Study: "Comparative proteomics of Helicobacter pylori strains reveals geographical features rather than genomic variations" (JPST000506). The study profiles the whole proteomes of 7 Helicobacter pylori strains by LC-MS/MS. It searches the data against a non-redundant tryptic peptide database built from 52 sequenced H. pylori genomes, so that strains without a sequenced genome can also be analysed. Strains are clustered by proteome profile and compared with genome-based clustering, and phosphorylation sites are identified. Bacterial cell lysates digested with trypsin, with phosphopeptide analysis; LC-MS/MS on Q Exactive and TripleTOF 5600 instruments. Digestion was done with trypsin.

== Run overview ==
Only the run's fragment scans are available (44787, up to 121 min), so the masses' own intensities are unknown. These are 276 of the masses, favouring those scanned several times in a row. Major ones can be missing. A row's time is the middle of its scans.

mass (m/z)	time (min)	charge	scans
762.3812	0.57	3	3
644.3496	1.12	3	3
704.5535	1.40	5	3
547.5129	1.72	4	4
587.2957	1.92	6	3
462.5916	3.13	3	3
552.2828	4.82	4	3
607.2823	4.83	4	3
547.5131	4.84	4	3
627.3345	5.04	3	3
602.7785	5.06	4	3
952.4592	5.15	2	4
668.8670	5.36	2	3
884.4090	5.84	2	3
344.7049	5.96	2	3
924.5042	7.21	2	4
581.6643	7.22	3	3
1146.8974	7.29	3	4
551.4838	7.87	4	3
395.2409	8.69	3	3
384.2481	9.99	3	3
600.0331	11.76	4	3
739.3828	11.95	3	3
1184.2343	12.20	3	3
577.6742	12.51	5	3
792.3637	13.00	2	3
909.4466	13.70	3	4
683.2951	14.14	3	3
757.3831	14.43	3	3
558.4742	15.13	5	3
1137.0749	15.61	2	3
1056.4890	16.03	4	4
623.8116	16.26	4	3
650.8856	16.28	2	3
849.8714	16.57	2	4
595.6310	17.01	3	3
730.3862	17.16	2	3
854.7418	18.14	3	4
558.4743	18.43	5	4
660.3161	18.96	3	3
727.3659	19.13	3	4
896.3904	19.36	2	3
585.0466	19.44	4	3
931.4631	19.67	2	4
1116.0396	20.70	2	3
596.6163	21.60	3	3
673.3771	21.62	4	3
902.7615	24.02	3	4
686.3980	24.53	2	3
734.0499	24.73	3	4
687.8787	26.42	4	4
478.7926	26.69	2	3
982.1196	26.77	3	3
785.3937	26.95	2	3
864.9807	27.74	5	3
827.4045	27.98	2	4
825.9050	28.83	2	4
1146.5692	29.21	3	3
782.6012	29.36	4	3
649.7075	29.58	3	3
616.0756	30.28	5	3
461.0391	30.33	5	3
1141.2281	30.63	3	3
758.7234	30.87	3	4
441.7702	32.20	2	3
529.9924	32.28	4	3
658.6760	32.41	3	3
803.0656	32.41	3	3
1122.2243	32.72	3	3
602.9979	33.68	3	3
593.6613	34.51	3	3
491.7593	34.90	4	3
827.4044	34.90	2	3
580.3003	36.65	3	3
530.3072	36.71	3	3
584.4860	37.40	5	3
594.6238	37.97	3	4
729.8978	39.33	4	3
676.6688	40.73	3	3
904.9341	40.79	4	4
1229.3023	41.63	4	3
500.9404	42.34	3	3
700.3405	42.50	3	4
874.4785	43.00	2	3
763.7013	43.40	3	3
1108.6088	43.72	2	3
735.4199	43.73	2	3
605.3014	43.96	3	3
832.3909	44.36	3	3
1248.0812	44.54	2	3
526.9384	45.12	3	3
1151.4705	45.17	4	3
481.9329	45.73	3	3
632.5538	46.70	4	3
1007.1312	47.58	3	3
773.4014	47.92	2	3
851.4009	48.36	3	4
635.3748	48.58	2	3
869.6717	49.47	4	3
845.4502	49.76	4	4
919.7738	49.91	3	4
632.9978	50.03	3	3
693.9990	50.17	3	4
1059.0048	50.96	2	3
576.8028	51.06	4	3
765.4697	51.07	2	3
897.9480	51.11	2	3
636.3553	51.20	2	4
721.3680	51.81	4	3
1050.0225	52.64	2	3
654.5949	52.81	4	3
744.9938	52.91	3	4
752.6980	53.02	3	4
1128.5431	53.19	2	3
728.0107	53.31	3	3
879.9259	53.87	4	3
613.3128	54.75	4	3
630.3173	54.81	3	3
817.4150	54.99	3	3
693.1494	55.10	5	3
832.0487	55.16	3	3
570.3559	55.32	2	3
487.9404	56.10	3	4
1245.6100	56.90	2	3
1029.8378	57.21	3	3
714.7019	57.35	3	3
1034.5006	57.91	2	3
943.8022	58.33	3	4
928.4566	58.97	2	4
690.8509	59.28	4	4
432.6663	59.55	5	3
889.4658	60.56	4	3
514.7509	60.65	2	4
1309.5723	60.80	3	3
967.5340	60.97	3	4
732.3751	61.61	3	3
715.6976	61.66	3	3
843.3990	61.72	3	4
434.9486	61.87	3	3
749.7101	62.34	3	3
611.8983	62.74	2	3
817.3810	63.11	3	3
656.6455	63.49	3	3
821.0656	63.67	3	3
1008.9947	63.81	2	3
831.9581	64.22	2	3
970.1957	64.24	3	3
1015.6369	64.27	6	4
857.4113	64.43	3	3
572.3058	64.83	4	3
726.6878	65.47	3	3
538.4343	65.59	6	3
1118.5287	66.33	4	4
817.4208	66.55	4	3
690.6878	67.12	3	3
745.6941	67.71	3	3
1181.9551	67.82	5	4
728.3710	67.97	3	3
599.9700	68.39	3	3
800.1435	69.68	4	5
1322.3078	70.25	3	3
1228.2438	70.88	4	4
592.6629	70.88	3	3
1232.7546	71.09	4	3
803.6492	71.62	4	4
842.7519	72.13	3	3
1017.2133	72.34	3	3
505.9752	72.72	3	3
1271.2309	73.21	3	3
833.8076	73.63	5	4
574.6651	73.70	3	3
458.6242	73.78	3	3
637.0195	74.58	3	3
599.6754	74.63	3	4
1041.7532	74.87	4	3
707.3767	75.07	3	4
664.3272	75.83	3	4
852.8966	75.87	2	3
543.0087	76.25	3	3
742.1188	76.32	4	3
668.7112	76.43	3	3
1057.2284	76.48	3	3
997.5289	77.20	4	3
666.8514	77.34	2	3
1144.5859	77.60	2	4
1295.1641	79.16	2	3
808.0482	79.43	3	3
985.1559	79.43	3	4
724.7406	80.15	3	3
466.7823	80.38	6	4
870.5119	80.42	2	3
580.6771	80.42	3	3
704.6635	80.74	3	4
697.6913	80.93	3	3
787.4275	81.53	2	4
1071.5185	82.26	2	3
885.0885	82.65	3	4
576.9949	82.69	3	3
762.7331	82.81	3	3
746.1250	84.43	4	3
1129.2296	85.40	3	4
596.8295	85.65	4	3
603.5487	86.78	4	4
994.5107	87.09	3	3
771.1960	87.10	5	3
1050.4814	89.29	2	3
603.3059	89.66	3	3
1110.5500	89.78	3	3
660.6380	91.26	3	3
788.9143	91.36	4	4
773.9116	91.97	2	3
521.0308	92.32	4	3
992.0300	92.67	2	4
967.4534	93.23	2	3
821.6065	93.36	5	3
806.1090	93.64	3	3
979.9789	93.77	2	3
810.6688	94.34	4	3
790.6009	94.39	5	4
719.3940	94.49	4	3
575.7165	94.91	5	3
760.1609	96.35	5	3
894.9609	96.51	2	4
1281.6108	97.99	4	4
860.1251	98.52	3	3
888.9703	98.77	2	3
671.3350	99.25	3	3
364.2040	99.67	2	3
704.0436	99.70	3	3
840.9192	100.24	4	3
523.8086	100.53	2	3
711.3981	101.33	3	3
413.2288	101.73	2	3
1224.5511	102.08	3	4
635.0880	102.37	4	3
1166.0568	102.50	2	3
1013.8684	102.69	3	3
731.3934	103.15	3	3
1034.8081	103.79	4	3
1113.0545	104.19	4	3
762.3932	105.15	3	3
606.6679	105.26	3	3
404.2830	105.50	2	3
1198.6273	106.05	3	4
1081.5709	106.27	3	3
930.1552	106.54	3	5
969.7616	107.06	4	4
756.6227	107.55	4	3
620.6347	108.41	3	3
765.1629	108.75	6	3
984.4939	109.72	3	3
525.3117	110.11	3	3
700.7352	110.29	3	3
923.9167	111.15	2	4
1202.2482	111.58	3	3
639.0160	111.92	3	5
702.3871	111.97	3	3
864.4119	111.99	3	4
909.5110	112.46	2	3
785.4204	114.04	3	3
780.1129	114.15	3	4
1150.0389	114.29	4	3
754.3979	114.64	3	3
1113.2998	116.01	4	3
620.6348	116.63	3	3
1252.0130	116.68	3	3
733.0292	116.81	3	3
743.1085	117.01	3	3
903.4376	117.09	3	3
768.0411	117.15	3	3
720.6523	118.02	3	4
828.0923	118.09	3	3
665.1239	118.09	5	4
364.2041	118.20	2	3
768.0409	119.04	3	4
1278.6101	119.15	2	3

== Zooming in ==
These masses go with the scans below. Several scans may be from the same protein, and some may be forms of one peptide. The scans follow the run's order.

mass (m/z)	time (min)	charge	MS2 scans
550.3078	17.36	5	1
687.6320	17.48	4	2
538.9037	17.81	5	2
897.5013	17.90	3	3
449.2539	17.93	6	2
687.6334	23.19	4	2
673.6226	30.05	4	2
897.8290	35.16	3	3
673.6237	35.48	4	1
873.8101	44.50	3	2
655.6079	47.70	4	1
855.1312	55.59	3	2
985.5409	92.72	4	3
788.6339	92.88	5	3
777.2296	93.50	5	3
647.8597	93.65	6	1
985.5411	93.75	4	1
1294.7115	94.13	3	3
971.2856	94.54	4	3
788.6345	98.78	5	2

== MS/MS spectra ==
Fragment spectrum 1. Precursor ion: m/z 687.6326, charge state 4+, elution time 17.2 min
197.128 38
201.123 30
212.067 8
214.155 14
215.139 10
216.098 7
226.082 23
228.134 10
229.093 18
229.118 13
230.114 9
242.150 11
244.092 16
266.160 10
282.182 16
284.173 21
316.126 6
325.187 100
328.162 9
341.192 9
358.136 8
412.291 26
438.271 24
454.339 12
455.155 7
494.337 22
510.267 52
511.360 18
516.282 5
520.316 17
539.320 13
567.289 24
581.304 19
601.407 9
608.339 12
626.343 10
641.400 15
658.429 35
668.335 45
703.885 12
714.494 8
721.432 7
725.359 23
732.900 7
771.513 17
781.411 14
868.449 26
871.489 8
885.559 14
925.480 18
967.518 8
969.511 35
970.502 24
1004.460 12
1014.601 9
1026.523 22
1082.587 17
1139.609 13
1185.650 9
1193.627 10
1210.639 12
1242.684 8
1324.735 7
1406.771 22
Leading candidate: (cam)-KLIVFLNENNVPVQLTSISAPEHK
Estimated confidence: 0.70
Other contenders: none
Fragment matches:
197.128  int VP
201.123  int SI
214.155  int QL-CO
215.139  int LT
216.098  int NE-CO
226.082  int NE-H2O
228.134  int LN
229.093  int NN
242.150  int QL
244.092  int NE
266.160  y2-H2O
282.182  b2-NH3
284.173  y2
325.187  int PVQ
328.162  int NNV
358.136  int NEN
412.291  b3
438.271  int PVQL
494.337  b4-NH3
510.267  y4
511.360  b4
539.320  int PVQLT
581.304  y5
626.343  int PVQLTS
641.400  b5-NH3
658.429  b5
668.335  y6
703.885  y13^2+
771.513  b6
781.411  y7
868.449  y8
885.559  b7
969.511  y9
970.502  y9 13C
1014.601  b8
1082.587  y10
1193.627  y11-NH3
1210.639  y11
1242.684  b10
1324.735  b11-NH3
1406.771  y13

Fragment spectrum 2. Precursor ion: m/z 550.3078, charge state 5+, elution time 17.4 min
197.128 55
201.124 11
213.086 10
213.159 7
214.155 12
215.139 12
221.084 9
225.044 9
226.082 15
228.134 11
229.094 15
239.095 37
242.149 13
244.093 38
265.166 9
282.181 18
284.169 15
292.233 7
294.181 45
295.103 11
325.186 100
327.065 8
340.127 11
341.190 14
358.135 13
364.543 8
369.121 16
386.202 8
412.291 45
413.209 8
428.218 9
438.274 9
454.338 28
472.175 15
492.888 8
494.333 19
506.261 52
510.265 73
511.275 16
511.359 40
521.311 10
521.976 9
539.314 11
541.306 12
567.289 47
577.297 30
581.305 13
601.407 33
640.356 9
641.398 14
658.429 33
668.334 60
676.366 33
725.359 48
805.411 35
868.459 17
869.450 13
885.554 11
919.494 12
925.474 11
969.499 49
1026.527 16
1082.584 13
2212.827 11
Leading candidate: (cam)-KLIVFLNENNVPVQLTSISAPEHK
Estimated confidence: 0.75
Other contenders: none
Fragment matches:
282.181  b2-NH3
284.169  y2
325.186  int PVQ
340.127  int NEN-H2O
358.135  int NEN
412.291  b3
413.209  y3
438.274  int PVQL
472.175  int NENN
494.333  b4-NH3
510.265  y4
511.275  y4 13C
511.359  b4
539.314  int PVQLT
581.305  y5
641.398  b5-NH3
658.429  b5
668.334  y6
868.459  y8
869.450  y8 13C
885.554  b7
969.499  y9
1082.584  y10

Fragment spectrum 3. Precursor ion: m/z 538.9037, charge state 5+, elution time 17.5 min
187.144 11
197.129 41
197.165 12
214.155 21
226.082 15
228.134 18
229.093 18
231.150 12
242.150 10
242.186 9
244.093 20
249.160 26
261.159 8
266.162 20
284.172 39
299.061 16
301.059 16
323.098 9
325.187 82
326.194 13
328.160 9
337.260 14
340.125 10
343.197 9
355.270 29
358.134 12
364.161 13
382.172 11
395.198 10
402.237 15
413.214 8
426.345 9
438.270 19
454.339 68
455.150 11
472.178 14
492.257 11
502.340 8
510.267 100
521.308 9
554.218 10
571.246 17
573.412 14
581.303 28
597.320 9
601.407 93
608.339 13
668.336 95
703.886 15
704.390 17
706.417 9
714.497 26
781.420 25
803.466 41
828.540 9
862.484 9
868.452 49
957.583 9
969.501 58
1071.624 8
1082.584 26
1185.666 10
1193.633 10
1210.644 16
Leading candidate: KLIVFLNENNVPVQLTSISAPEHK
Estimated confidence: 0.99
Other contenders: none
Fragment matches:
197.129  int VP
214.155  int QL-CO
226.082  int NE-H2O
228.134  int LN
229.093  int NN
242.150  int QL
242.186  b2
244.093  int NE
261.159  int FL
266.162  y2-H2O
284.172  y2
325.187  int PVQ
326.194  int PVQ 13C
328.160  int NNV
337.260  b3-H2O
340.125  int NEN-H2O
343.197  int QLT
355.270  b3
358.134  int NEN
364.161  int PEH
395.198  y3-H2O
413.214  y3
426.345  a4
438.270  int PVQL
454.339  b4
472.178  int NENN
492.257  y4-H2O
510.267  y4
573.412  a5
581.303  y5
601.407  b5
668.336  y6
703.886  y13^2+
704.390  y13^2+ 13C
714.497  b6
781.420  y7
828.540  b7
868.452  y8
957.583  b8
969.501  y9
1071.624  b9
1082.584  y10
1185.666  b10
1210.644  y11

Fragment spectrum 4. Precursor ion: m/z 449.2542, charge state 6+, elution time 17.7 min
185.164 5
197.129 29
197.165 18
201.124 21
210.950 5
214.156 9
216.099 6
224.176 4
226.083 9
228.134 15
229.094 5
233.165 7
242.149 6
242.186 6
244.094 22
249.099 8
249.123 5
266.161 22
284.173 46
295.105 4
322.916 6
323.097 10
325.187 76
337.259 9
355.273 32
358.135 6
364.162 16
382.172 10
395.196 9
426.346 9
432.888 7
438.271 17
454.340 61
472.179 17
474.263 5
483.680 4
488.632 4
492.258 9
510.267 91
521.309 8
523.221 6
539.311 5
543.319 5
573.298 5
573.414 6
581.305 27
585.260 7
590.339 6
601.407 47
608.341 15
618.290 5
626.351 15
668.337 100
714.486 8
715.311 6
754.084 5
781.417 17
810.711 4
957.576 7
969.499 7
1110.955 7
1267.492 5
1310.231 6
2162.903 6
The same neutral mass as scan 3, in a different charge state and at about the same time. Recurring here: that scan's b6, b8, y2, y4, y5, y6, y7 and y9.
Leading candidate: KLIVFLNENNVPVQLTSISAPEHK
Estimated confidence: 0.99
Other contenders: none
Fragment matches:
197.129  int VP
201.124  int SI
214.156  int QL-CO
216.099  int NE-CO
224.176  b2-H2O
226.083  int NE-H2O
228.134  int LN
229.094  int NN
242.149  int QL
242.186  b2
244.094  int NE
266.161  y2-H2O
284.173  y2
325.187  int PVQ
337.259  b3-H2O
355.273  b3
358.135  int NEN
364.162  int PEH
426.346  a4
438.271  int PVQL
454.340  b4
472.179  int NENN
492.258  y4-H2O
510.267  y4
539.311  int PVQLT
573.414  a5
581.305  y5
601.407  b5
626.351  int PVQLTS
668.337  y6
714.486  b6
781.417  y7
957.576  b8
969.499  y9

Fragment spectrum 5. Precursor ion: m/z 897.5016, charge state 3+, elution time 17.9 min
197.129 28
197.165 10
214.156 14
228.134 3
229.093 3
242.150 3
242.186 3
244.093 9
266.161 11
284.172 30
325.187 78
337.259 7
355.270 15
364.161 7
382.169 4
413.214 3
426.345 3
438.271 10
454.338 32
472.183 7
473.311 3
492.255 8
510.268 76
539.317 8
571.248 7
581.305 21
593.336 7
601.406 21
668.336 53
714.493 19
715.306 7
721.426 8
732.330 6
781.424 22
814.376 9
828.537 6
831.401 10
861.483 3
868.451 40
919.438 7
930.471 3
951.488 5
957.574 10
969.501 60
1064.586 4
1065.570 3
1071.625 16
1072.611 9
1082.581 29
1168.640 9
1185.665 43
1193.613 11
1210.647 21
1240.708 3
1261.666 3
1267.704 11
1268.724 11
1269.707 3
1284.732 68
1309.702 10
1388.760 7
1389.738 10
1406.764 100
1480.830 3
The same neutral mass as scan 3, in a different charge state and at about the same time. Shared peaks include scan 3's y4, y5, y6, y7, y8, y9, y10 and y11.
Leading candidate: KLIVFLNENNVPVQLTSISAPEHK
Estimated confidence: 0.99
Other contenders: none
Fragment matches:
197.129  int VP
214.156  int QL-CO
228.134  int LN
229.093  int NN
242.150  int QL
242.186  b2
244.093  int NE
266.161  y2-H2O
284.172  y2
325.187  int PVQ
337.259  b3-H2O
355.270  b3
364.161  int PEH
413.214  y3
426.345  a4
438.271  int PVQL
454.338  b4
472.183  int NENN
473.311  int LIVF
492.255  y4-H2O
510.268  y4
539.317  int PVQLT
581.305  y5
593.336  b10^2+
601.406  b5
668.336  y6
714.493  b6
781.424  y7
828.537  b7
868.451  y8
951.488  y9-H2O
957.574  b8
969.501  y9
1064.586  y10-H2O
1065.570  y10-NH3
1071.625  b9
1072.611  b9 13C
1082.581  y10
1185.665  b10
1193.613  y11-NH3
1210.647  y11
1267.704  b11-NH3
1268.724  b11-NH3 13C
1269.707  b11-NH3 13C2
1284.732  b11
1309.702  y12
1388.760  y13-H2O
1389.738  y13-NH3
1406.764  y13

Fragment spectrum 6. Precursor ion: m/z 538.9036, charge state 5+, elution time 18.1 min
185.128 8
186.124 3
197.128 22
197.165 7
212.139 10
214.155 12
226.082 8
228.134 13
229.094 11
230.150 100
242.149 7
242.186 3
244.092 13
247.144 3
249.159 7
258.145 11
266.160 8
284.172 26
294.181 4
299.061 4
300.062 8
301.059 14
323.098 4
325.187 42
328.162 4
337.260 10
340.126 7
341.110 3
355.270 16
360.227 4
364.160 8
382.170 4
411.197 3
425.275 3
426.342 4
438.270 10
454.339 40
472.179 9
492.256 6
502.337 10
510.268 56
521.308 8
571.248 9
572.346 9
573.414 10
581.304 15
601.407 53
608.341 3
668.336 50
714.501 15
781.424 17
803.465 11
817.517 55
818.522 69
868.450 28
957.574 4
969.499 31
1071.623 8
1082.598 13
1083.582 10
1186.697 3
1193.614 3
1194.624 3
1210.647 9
Same neutral mass as scan 4, at another charge and at about the same time. The peaks in common include that scan's b6, b8, y2, y4, y5, y6, y7 and y9.
Leading candidate: KLIVFLNENNVPVQLTSISAPEHK
Estimated confidence: 0.99
Other contenders: none
Fragment matches:
197.128  int VP
214.155  int QL-CO
226.082  int NE-H2O
228.134  int LN
229.094  int NN
242.149  int QL
242.186  b2
244.092  int NE
247.144  int VF
266.160  y2-H2O
284.172  y2
325.187  int PVQ
328.162  int NNV
337.260  b3-H2O
355.270  b3
360.227  int IVF
364.160  int PEH
426.342  a4
438.270  int PVQL
454.339  b4
472.179  int NENN
492.256  y4-H2O
510.268  y4
573.414  a5
581.304  y5
601.407  b5
668.336  y6
714.501  b6
781.424  y7
868.450  y8
957.574  b8
969.499  y9
1071.623  b9
1082.598  y10
1193.614  y11-NH3
1194.624  y11-NH3 13C
1210.647  y11

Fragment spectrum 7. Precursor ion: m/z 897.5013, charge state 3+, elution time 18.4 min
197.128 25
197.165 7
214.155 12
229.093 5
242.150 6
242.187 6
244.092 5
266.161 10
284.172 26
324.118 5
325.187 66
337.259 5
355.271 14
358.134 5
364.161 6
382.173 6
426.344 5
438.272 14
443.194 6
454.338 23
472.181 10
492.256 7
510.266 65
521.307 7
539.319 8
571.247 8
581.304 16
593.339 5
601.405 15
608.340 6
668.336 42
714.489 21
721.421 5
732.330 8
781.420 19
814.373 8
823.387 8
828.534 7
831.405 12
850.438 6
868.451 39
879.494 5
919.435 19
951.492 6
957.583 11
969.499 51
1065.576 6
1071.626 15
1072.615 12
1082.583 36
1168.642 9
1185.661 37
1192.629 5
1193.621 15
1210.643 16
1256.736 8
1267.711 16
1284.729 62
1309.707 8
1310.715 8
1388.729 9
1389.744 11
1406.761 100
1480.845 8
Same neutral mass as scan 3, at another charge. The peaks in common include that scan's y4, y5, y6, y7, y8, y9, y10 and y11.
Leading candidate: KLIVFLNENNVPVQLTSISAPEHK
Estimated confidence: 0.99
Other contenders: none
Fragment matches:
197.128  int VP
214.155  int QL-CO
229.093  int NN
242.150  int QL
242.187  b2
244.092  int NE
266.161  y2-H2O
284.172  y2
325.187  int PVQ
337.259  b3-H2O
355.271  b3
358.134  int NEN
364.161  int PEH
426.344  a4
438.272  int PVQL
454.338  b4
472.181  int NENN
492.256  y4-H2O
510.266  y4
539.319  int PVQLT
581.304  y5
593.339  b10^2+
601.405  b5
668.336  y6
714.489  b6
781.420  y7
828.534  b7
850.438  y8-H2O
868.451  y8
951.492  y9-H2O
957.583  b8
969.499  y9
1071.626  b9
1072.615  b9 13C
1082.583  y10
1185.661  b10
1192.629  y11-H2O
1193.621  y11-NH3
1210.643  y11
1256.736  a11
1267.711  b11-NH3
1284.729  b11
1309.707  y12
1310.715  y12 13C
1389.744  y13-NH3
1406.761  y13
1480.845  b13

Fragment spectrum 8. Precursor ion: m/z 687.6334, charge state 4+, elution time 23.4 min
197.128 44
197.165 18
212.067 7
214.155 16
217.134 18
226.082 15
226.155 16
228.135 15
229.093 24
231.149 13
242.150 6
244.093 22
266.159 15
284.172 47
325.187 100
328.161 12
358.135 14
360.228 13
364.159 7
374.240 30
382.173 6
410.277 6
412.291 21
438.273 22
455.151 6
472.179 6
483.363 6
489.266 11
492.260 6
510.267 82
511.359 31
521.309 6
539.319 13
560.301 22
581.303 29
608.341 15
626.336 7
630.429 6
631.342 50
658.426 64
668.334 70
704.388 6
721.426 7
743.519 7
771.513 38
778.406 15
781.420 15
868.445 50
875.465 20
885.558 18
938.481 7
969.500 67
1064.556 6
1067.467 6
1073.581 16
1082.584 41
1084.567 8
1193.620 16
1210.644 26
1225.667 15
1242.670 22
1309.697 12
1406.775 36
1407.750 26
Against scan 5, this peptide measures about 57.02 Da heavier. The peaks in common include that scan's y6, y7, y8, y9, y10, y11, y12 and y13. Moved by the same mass: that scan's b3 to 412.291, b4 to 511.359, b5 to 658.426, b6 to 771.513, b7 to 885.558.
Leading candidate: (cam)-KLIVFLNENNVPVQLTSISAPEHK
Estimated confidence: 0.70
Other contenders: none
Fragment matches:
197.128  int VP
214.155  int QL-CO
226.082  int NE-H2O
228.135  int LN
229.093  int NN
242.150  int QL
244.093  int NE
266.159  y2-H2O
284.172  y2
325.187  int PVQ
328.161  int NNV
358.135  int NEN
360.228  int IVF
364.159  int PEH
412.291  b3
438.273  int PVQL
472.179  int NENN
483.363  a4
492.260  y4-H2O
510.267  y4
511.359  b4
539.319  int PVQLT
581.303  y5
630.429  a5
658.426  b5
668.334  y6
743.519  a6
771.513  b6
781.420  y7
868.445  y8
885.558  b7
969.500  y9
1082.584  y10
1193.620  y11-NH3
1210.644  y11
1225.667  b10-NH3
1242.670  b10
1309.697  y12
1406.775  y13

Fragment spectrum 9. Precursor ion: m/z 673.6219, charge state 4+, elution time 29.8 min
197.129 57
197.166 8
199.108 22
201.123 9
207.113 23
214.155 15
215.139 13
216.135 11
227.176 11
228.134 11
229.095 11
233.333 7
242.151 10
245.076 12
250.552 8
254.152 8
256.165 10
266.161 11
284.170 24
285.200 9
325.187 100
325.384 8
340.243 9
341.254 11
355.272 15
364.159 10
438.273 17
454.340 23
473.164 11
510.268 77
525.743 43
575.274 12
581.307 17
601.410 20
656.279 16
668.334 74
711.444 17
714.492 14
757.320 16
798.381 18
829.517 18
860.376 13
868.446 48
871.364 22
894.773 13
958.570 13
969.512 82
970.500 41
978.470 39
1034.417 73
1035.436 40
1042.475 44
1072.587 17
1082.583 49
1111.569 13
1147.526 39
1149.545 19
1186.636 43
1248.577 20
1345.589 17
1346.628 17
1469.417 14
Relative to scan 5, the neutral mass is about 0.98 Da heavier. The peaks in common include scan 5's b6, y2, y4, y5, y6, y8, y9 and y10. Moved by the same mass: scan 5's b7 to 829.517, b8 to 958.570, b9 to 1072.587, b10 to 1186.636.
Leading candidate: KLIVFLN(deam)ENNVPVQLTSISAPEHK
Estimated confidence: 0.95
Other contenders: none
Fragment matches:
207.113  y3^2+
266.161  y2-H2O
284.170  y2
325.187  int PVQ
355.272  b3
364.159  int PEH
438.273  int PVQL
454.340  b4
473.164  int N(deam)ENN
510.268  y4
581.307  y5
601.410  b5
668.334  y6
714.492  b6
829.517  b7
868.446  y8
958.570  b8
969.512  y9
970.500  y9 13C
1072.587  b9
1082.583  y10
1186.636  b10

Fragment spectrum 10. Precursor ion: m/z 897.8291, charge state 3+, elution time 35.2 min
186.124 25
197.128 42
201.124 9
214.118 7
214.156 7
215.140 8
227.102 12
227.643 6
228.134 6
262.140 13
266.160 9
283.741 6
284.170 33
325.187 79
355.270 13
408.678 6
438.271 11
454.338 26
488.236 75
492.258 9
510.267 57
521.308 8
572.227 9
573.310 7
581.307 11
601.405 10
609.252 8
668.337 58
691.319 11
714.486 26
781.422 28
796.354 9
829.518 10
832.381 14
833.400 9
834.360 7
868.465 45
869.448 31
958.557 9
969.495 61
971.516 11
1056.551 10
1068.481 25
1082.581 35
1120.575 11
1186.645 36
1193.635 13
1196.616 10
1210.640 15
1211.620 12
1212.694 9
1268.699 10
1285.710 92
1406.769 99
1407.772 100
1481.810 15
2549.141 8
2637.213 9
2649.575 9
The same neutral mass as scan 9, at another charge, but 5 min later. Shared peaks include that scan's b8, b10, y2, y4, y5, y6, y9 and y10.
Leading candidate: KLIVFLN(deam)ENNVPVQLTSISAPEHK
Estimated confidence: 0.90
Other contenders: none
Fragment matches:
186.124  int NV-CO
197.128  int VP
201.124  int SI
214.118  int NV
215.140  int LT
227.102  int PE
228.134  int VQ
266.160  y2-H2O
284.170  y2
325.187  int PVQ
355.270  b3
438.271  int PVQL
454.338  b4
492.258  y4-H2O
510.267  y4
581.307  y5
601.405  b5
668.337  y6
714.486  b6
781.422  y7
829.518  b7
958.557  b8
969.495  y9
1082.581  y10
1186.645  b10
1210.640  y11
1268.699  b11-NH3
1285.710  b11
1406.769  y13
1407.772  y13 13C

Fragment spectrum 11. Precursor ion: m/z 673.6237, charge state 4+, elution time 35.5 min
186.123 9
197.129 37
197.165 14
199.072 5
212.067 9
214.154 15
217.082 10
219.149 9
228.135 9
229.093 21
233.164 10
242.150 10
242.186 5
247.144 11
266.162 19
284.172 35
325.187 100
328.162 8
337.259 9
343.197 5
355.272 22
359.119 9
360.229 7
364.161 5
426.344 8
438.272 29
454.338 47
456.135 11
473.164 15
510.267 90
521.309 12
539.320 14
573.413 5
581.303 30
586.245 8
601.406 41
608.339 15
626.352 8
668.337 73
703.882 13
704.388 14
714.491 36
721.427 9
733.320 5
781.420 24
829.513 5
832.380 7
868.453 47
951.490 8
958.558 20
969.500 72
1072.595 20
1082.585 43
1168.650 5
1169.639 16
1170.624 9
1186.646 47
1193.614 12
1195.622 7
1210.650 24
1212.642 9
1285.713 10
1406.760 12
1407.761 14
Same neutral mass as scan 10, in a different charge state and at about the same time. The peaks in common include that scan's y4, y5, y6, y7, y9, y10, y11 and y13.
Leading candidate: KLIVFLN(deam)ENNVPVQLTSISAPEHK
Estimated confidence: 0.95
Other contenders: none
Fragment matches:
197.129  int VP
214.154  int QL-CO
219.149  int VF-CO
228.135  int VQ
229.093  int NN
242.150  int QL
242.186  b2
247.144  int VF
266.162  y2-H2O
284.172  y2
325.187  int PVQ
328.162  int NNV
337.259  b3-H2O
343.197  int QLT
355.272  b3
359.119  int N(deam)EN
360.229  int IVF
364.161  int PEH
426.344  a4
438.272  int PVQL
454.338  b4
473.164  int N(deam)ENN
510.267  y4
539.320  int PVQLT
573.413  a5
581.303  y5
601.406  b5
626.352  int PVQLTS
668.337  y6
703.882  y13^2+
704.388  y13^2+ 13C
714.491  b6
781.420  y7
829.513  b7
868.453  y8
951.490  y9-H2O
958.558  b8
969.500  y9
1072.595  b9
1082.585  y10
1186.646  b10
1193.614  y11-NH3
1210.650  y11
1285.713  b11
1406.760  y13
1407.761  y13 13C

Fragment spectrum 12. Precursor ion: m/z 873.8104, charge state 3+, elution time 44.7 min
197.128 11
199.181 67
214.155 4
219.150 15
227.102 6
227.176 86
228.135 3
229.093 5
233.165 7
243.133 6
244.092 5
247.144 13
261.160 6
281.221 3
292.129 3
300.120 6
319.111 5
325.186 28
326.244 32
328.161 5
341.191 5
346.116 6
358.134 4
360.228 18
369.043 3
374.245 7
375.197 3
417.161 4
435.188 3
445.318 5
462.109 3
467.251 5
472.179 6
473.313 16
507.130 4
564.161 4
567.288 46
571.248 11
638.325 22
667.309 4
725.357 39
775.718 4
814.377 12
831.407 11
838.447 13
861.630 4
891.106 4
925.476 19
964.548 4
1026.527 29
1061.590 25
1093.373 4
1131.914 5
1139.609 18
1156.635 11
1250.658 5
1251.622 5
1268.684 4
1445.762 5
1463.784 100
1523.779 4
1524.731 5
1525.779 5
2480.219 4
Leading candidate: LIVFLNENNVPVQLTSISAPEH(cam)K
Estimated confidence: 0.75
Other contenders: none
Fragment matches:
197.128  int VP
199.181  a2
219.150  int VF-CO
227.102  int PE
227.176  b2
228.135  int LN
229.093  int NN
233.165  int FL-CO
244.092  int NE
247.144  int VF
261.160  int FL
325.186  int PVQ
326.244  b3
328.161  int NNV
341.191  y2
358.134  int NEN
360.228  int IVF
375.197  int FLN
445.318  a4
472.179  int NENN
473.313  b4
567.288  y4
638.325  y5
725.357  y6
838.447  y7
925.476  y8
1026.527  y9
1139.609  y10
1156.635  b10
1445.762  y13-H2O
1463.784  y13

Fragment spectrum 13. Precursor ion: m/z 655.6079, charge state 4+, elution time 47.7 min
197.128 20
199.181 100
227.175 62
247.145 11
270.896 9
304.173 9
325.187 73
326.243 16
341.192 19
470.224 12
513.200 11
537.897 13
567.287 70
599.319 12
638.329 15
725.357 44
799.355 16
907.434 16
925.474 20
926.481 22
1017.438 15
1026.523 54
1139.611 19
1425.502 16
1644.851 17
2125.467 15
Leading candidate: LIVFLNENNVPVQLTSISAPEH(cam)K
Estimated confidence: 0.40
Other contenders: none
Fragment matches:
197.128  int VP
199.181  a2
227.175  b2
247.145  int VF
325.187  int PVQ
326.243  b3
341.192  y2
567.287  y4
638.329  y5
725.357  y6
925.474  y8
926.481  y8 13C
1026.523  y9
1139.611  y10

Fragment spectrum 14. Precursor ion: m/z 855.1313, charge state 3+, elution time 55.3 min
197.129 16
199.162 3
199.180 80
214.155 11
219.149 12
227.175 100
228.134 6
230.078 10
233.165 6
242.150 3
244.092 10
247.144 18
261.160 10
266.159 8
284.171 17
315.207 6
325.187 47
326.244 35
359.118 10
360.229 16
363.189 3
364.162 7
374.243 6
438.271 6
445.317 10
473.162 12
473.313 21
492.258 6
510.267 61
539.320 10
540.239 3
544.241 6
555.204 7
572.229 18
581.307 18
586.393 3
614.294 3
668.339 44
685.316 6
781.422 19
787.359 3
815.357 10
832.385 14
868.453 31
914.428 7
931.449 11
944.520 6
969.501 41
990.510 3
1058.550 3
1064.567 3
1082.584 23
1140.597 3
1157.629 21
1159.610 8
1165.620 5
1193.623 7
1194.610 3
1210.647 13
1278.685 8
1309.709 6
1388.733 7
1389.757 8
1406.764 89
Leading candidate: LIVFLNEN(deam)NVPVQLTSISAPEHK
Estimated confidence: 0.50
Other contenders: LIVFLN(deam)ENNVPVQLTSISAPEHK [0.35]; LIVFLNENN(deam)VPVQLTSISAPEHK [0.15]
Localization is not certain.
Fragment matches (top candidate):
197.129  int VP
199.180  a2
214.155  int QL-CO
219.149  int VF-CO
227.175  b2
228.134  int LN
230.078  int N(deam)N
233.165  int FL-CO
242.150  int QL
244.092  int NE
247.144  int VF
261.160  int FL
266.159  y2-H2O
284.171  y2
325.187  int PVQ
326.244  b3
359.118  int NEN(deam)
360.229  int IVF
364.162  int PEH
438.271  int PVQL
445.317  a4
473.162  int NEN(deam)N
473.313  b4
492.258  y4-H2O
510.267  y4
539.320  int PVQLT
581.307  y5
586.393  b5
668.339  y6
781.422  y7
868.453  y8
969.501  y9
1058.550  b9
1064.567  y10-H2O
1082.584  y10
1140.597  b10-NH3
1157.629  b10
1193.623  y11-NH3
1194.610  y11-NH3 13C
1210.647  y11
1309.709  y12
1406.764  y13

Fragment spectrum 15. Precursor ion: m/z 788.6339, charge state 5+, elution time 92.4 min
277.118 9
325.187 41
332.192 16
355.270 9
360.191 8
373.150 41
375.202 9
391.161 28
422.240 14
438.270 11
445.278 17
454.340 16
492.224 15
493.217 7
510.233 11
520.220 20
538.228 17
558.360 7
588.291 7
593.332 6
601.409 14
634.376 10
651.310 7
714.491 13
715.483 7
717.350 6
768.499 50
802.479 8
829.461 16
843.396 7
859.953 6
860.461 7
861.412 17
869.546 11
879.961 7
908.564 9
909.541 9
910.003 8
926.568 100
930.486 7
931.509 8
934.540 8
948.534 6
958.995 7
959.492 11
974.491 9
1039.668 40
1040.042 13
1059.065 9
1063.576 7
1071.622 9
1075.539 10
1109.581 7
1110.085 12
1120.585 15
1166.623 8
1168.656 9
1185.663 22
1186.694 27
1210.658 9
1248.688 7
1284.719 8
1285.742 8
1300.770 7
Leading candidate: unidentified

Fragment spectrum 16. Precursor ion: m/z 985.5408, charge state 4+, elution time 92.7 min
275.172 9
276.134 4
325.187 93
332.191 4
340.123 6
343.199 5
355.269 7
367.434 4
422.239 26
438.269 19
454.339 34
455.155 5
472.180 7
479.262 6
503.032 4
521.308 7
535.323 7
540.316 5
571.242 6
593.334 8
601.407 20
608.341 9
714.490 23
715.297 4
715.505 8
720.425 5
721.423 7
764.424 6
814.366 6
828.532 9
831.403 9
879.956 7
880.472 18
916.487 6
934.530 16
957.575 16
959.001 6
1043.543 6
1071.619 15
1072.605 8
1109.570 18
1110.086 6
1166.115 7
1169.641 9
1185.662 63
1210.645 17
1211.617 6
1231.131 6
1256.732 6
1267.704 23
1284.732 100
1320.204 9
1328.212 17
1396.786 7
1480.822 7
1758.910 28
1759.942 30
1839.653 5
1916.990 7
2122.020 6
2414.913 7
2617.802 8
Against scan 5, this peptide measures about 1248.65 Da heavier. Recurring here: scan 5's b5, b6, b7, b8, b9, b10, b10^2+ and b11. Shifted by that mass: scan 5's y4 to 1758.910 (y14 here), y6 to 1916.990 (y16 here).
Leading candidate: KLIVFLNENNVPVQLTSISAPEH(cam)KFEGLTQIFQK
Estimated confidence: 0.50
Other contenders: KLIVFLNENNVPVQLTSISAPEHK(cam)FEGLTQIFQK [0.15]; KLIVFLNENNVPVQLTSISAPE(cam)HKFEGLTQIFQK [0.10]
Localization is not certain.
Fragment matches (top candidate):
275.172  y2
276.134  int FQ
325.187  int PVQ
332.191  y5^2+
343.199  int QLT
355.269  b3
422.239  y3
438.269  int PVQL
454.339  b4
472.180  int NENN
535.323  y4
593.334  b10^2+
601.407  b5
714.490  b6
715.505  b6 13C
764.424  y6
828.532  b7
879.956  y14^2+
934.530  y8
957.575  b8
959.001  y16^2+
1071.619  b9
1072.605  b9 13C
1109.570  y19^2+
1110.086  y19^2+ 13C
1166.115  y20^2+
1185.662  b10
1210.645  y10
1256.732  a11
1267.704  b11-NH3
1284.732  b11
1328.212  y23^2+
1758.910  y14
1759.942  y14 13C
1916.990  y16

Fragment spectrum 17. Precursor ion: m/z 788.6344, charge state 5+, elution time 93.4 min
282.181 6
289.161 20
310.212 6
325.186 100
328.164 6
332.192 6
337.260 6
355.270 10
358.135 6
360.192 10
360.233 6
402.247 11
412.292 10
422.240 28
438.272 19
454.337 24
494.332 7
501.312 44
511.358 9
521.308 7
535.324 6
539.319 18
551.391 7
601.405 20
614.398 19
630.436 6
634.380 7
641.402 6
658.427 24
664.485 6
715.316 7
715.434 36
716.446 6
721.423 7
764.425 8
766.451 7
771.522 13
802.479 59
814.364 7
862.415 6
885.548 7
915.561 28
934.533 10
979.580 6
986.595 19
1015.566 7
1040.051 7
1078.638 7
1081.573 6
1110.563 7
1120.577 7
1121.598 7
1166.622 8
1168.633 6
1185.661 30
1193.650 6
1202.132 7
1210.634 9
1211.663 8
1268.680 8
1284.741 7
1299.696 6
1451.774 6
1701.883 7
Leading candidate: (cam)-KLIVFLNENNVPVQLTSISAPEHKFEGLTQIFQK
Estimated confidence: 0.40
Other contenders: none
Fragment matches:
282.181  b2-NH3
332.192  y5^2+
412.292  b3
422.240  y3
494.332  b4-NH3
511.358  b4
535.324  y4
630.436  a5
641.402  b5-NH3
658.427  b5
764.425  y6
771.522  b6
885.548  b7
934.533  y8
1210.634  y10
1299.696  y23^2+
1701.883  y14

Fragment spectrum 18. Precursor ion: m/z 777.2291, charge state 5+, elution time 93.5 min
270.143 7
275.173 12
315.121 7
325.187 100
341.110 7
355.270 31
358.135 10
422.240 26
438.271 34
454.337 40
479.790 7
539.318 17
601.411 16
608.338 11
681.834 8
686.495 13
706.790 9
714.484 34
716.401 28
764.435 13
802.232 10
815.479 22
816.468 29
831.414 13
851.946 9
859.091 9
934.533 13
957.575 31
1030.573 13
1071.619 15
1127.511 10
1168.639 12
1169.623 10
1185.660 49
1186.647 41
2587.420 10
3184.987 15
Compared with scan 5, the neutral mass is about 1191.63 Da heavier. Recurring here: that scan's b3, b4, b5, b6, b8, b9 and b10.
Leading candidate: KLIVFLNENNVPVQLTSISAPEHKFEGLTQIFQK
Estimated confidence: 0.90
Other contenders: none
Fragment matches:
275.173  y2
325.187  int PVQ
355.270  b3
358.135  int NEN
422.240  y3
438.271  int PVQL
454.337  b4
539.318  int PVQLT
601.411  b5
686.495  a6
714.484  b6
764.435  y6
934.533  y8
957.575  b8
1071.619  b9
1168.639  b10-NH3
1169.623  b10-NH3 13C
1185.660  b10
1186.647  b10 13C

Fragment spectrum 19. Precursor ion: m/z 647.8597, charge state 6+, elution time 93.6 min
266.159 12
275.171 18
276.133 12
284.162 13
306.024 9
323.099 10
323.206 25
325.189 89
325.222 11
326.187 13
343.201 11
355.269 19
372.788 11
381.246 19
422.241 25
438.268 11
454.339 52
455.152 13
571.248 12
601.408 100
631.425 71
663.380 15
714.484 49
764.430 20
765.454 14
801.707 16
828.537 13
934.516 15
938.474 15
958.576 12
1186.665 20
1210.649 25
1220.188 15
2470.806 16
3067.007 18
The same neutral mass as scan 18, at another charge and at about the same time. Recurring here: scan 18's b3, b4, b5, b6, y2, y3 and y6.
Leading candidate: KLIVFLNENNVPVQLTSISAPEHKFEGLTQIFQK
Estimated confidence: 0.90
Other contenders: none
Fragment matches:
266.159  int HK
275.171  y2
276.133  int FQ
325.189  int PVQ
326.187  int PVQ 13C
343.201  int QLT
355.269  b3
422.241  y3
438.268  int PVQL
454.339  b4
601.408  b5
663.380  y5
714.484  b6
764.430  y6
828.537  b7
1210.649  y10

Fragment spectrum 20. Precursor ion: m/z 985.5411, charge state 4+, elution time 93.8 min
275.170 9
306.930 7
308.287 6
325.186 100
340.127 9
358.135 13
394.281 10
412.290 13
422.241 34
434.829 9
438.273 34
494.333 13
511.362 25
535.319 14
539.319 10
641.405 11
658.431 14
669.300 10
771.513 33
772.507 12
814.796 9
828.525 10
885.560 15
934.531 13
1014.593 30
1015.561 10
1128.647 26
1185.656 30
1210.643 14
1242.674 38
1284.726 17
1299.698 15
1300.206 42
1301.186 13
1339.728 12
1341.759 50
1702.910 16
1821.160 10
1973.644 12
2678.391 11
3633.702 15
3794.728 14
Leading candidate: (cam)-KLIVFLNENNVPVQLTSISAPEHKFEGLTQIFQK
Estimated confidence: 0.35
Other contenders: none
Fragment matches:
275.170  y2
325.186  int PVQ
340.127  int NEN-H2O
358.135  int NEN
394.281  b3-H2O
412.290  b3
422.241  y3
438.273  int PVQL
494.333  b4-NH3
511.362  b4
535.319  y4
539.319  int PVQLT
641.405  b5-NH3
658.431  b5
771.513  b6
772.507  b6 13C
885.560  b7
934.531  y8
1014.593  b8
1128.647  b9
1210.643  y10
1242.674  b10
1299.698  y23^2+
1300.206  y23^2+ 13C
1301.186  b23^2+
1341.759  b11
1702.910  b30^2+

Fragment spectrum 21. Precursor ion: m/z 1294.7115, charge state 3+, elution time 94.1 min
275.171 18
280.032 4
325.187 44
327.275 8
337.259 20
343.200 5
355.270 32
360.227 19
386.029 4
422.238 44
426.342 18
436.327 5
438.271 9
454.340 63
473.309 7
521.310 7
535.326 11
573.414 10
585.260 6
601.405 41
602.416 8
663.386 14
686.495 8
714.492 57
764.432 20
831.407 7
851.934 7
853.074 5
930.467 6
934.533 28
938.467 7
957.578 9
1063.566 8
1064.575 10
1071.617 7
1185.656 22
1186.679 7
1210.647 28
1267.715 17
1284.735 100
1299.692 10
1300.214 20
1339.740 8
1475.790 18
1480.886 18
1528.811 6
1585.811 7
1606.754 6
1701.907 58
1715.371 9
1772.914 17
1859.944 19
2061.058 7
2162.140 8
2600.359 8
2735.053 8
Same neutral mass as scan 19, in a different charge state and at about the same time. Shared peaks include that scan's b4, b5, b6, y2, y3, y5, y6 and y10.
Leading candidate: KLIVFLNENNVPVQLTSISAPEHKFEGLTQIFQK
Estimated confidence: 0.99
Other contenders: none
Fragment matches:
275.171  y2
325.187  int PVQ
327.275  a3
337.259  b3-H2O
343.200  int QLT
355.270  b3
360.227  int IVF
422.238  y3
426.342  a4
436.327  b4-H2O
438.271  int PVQL
454.340  b4
473.309  int LIVF
535.326  y4
573.414  a5
601.405  b5
602.416  b5 13C
663.386  y5
686.495  a6
714.492  b6
764.432  y6
930.467  y16^2+
934.533  y8
957.578  b8
1063.566  y9
1064.575  y9 13C
1071.617  b9
1185.656  b10
1186.679  b10 13C
1210.647  y10
1267.715  b11-NH3
1284.735  b11
1299.692  y23^2+
1300.214  y23^2+ 13C
1475.790  y12
1701.907  y14
1772.914  y15
1859.944  y16

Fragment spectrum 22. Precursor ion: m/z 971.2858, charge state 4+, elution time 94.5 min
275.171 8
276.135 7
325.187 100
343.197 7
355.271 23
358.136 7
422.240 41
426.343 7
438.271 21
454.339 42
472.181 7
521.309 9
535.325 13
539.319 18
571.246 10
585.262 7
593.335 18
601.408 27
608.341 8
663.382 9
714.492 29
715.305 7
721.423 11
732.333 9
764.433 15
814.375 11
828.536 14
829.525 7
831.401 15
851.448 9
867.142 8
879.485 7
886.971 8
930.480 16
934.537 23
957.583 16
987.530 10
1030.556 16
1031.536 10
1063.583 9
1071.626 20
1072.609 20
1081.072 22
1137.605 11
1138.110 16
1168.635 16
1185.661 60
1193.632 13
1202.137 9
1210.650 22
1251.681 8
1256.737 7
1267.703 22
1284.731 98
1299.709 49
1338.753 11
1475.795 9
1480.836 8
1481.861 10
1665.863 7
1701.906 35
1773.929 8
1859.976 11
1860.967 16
The same neutral mass as scan 19, in a different charge state. Recurring here: scan 19's b5, b6, b7, y2, y3, y5, y6 and y10.
Leading candidate: KLIVFLNENNVPVQLTSISAPEHKFEGLTQIFQK
Estimated confidence: 0.99
Other contenders: none
Fragment matches:
275.171  y2
276.135  int FQ
325.187  int PVQ
343.197  int QLT
355.271  b3
358.136  int NEN
422.240  y3
426.343  a4
438.271  int PVQL
454.339  b4
472.181  int NENN
535.325  y4
539.319  int PVQLT
593.335  b10^2+
601.408  b5
663.382  y5
714.492  b6
764.433  y6
828.536  b7
851.448  y14^2+
886.971  y15^2+
930.480  y16^2+
934.537  y8
957.583  b8
1030.556  y18^2+
1063.583  y9
1071.626  b9
1081.072  y19^2+
1137.605  y20^2+
1138.110  y20^2+ 13C
1168.635  b10-NH3
1185.661  b10
1193.632  y10-NH3
1210.650  y10
1256.737  a11
1267.703  b11-NH3
1284.731  b11
1299.709  y23^2+
1338.753  y11
1475.795  y12
1480.836  b13
1481.861  b13 13C
1701.906  y14
1859.976  y16
1860.967  y16 13C

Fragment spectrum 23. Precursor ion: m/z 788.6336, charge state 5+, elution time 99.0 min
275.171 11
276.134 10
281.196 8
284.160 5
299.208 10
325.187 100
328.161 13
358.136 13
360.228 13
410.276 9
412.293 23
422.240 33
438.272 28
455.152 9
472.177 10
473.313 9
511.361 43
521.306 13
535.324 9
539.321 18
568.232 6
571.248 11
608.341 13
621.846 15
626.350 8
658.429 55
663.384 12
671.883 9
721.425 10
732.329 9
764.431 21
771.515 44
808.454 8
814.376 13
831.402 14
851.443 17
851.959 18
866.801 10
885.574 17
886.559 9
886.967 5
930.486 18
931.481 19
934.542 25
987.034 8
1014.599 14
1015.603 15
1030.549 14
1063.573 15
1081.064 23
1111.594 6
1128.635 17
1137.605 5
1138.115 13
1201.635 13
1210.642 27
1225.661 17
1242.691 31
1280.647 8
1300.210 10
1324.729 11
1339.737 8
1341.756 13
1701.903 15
Compared with scan 19, the neutral mass is about 57.02 Da heavier. The peaks in common include that scan's y2, y3, y5, y6 and y10. Shifted by that mass: that scan's b3 to 412.293, b4 to 511.361, b5 to 658.429, b6 to 771.515.
Leading candidate: (cam)-KLIVFLNENNVPVQLTSISAPEHKFEGLTQIFQK
Estimated confidence: 0.75
Other contenders: none
Fragment matches:
275.171  y2
276.134  int FQ
281.196  b2-H2O
299.208  b2
325.187  int PVQ
328.161  int NNV
358.136  int NEN
360.228  int IVF
412.293  b3
422.240  y3
438.272  int PVQL
472.177  int NENN
473.313  int LIVF
511.361  b4
535.324  y4
539.321  int PVQLT
621.846  b10^2+
626.350  int PVQLTS
658.429  b5
663.384  y5
764.431  y6
771.515  b6
851.443  y14^2+
851.959  y14^2+ 13C
866.801  y23^3+
886.967  y15^2+
930.486  y16^2+
934.542  y8
987.034  y17^2+
1014.599  b8
1015.603  b8 13C
1030.549  y18^2+
1063.573  y9
1081.064  y19^2+
1128.635  b9
1137.605  y20^2+
1138.115  y20^2+ 13C
1201.635  y21^2+
1210.642  y10
1225.661  b10-NH3
1242.691  b10
1324.729  b11-NH3
1341.756  b11
1701.903  y14

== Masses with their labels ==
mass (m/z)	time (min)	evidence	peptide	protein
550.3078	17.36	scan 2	(cam)-KLIVFLNENNVPVQLTSISAPEHK (uncertain)	ftnA, if the peptide is right
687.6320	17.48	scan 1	(cam)-KLIVFLNENNVPVQLTSISAPEHK (uncertain)	ftnA, if the peptide is right
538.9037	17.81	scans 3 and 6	KLIVFLNENNVPVQLTSISAPEHK	ftnA
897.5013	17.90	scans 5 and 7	KLIVFLNENNVPVQLTSISAPEHK	ftnA
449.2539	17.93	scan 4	KLIVFLNENNVPVQLTSISAPEHK	ftnA
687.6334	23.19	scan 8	(cam)-KLIVFLNENNVPVQLTSISAPEHK (uncertain)	ftnA, if the peptide is right
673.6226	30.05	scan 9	KLIVFLN(deam)ENNVPVQLTSISAPEHK	ftnA
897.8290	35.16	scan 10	KLIVFLN(deam)ENNVPVQLTSISAPEHK	ftnA
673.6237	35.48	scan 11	KLIVFLN(deam)ENNVPVQLTSISAPEHK	ftnA
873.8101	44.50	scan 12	LIVFLNENNVPVQLTSISAPEH(cam)K (uncertain)	ftnA, if the peptide is right
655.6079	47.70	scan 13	LIVFLNENNVPVQLTSISAPEH(cam)K (only a guess)	ftnA, if the peptide is right
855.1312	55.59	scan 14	LIVFLNEN(deam)NVPVQLTSISAPEHK (site uncertain)	ftnA
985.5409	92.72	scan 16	KLIVFLNENNVPVQLTSISAPEH(cam)KFEGLTQIFQK (uncertain)	ftnA, if the peptide is right
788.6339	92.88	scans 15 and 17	(cam)-KLIVFLNENNVPVQLTSISAPEHKFEGLTQIFQK (only a guess)	ftnA, if the peptide is right
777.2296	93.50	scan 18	KLIVFLNENNVPVQLTSISAPEHKFEGLTQIFQK	ftnA
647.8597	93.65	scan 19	KLIVFLNENNVPVQLTSISAPEHKFEGLTQIFQK	ftnA
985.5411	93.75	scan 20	(cam)-KLIVFLNENNVPVQLTSISAPEHKFEGLTQIFQK (only a guess)	ftnA, if the peptide is right
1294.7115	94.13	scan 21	KLIVFLNENNVPVQLTSISAPEHKFEGLTQIFQK	ftnA
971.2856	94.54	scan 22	KLIVFLNENNVPVQLTSISAPEHKFEGLTQIFQK	ftnA
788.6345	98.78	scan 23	(cam)-KLIVFLNENNVPVQLTSISAPEHKFEGLTQIFQK (uncertain)	ftnA, if the peptide is right

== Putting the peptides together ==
- Scans 3, 4, 5, 6, 7, 9, 10, 11, 14, 18, 19, 21 and 22: 3 peptides of Bacterial non-heme ferritin (ftnA, P52093). These scans cover residues 56-89 of its 167 residues. Scans 1, 2, 8, 12, 13, 16, 17, 20 and 23 may belong here too.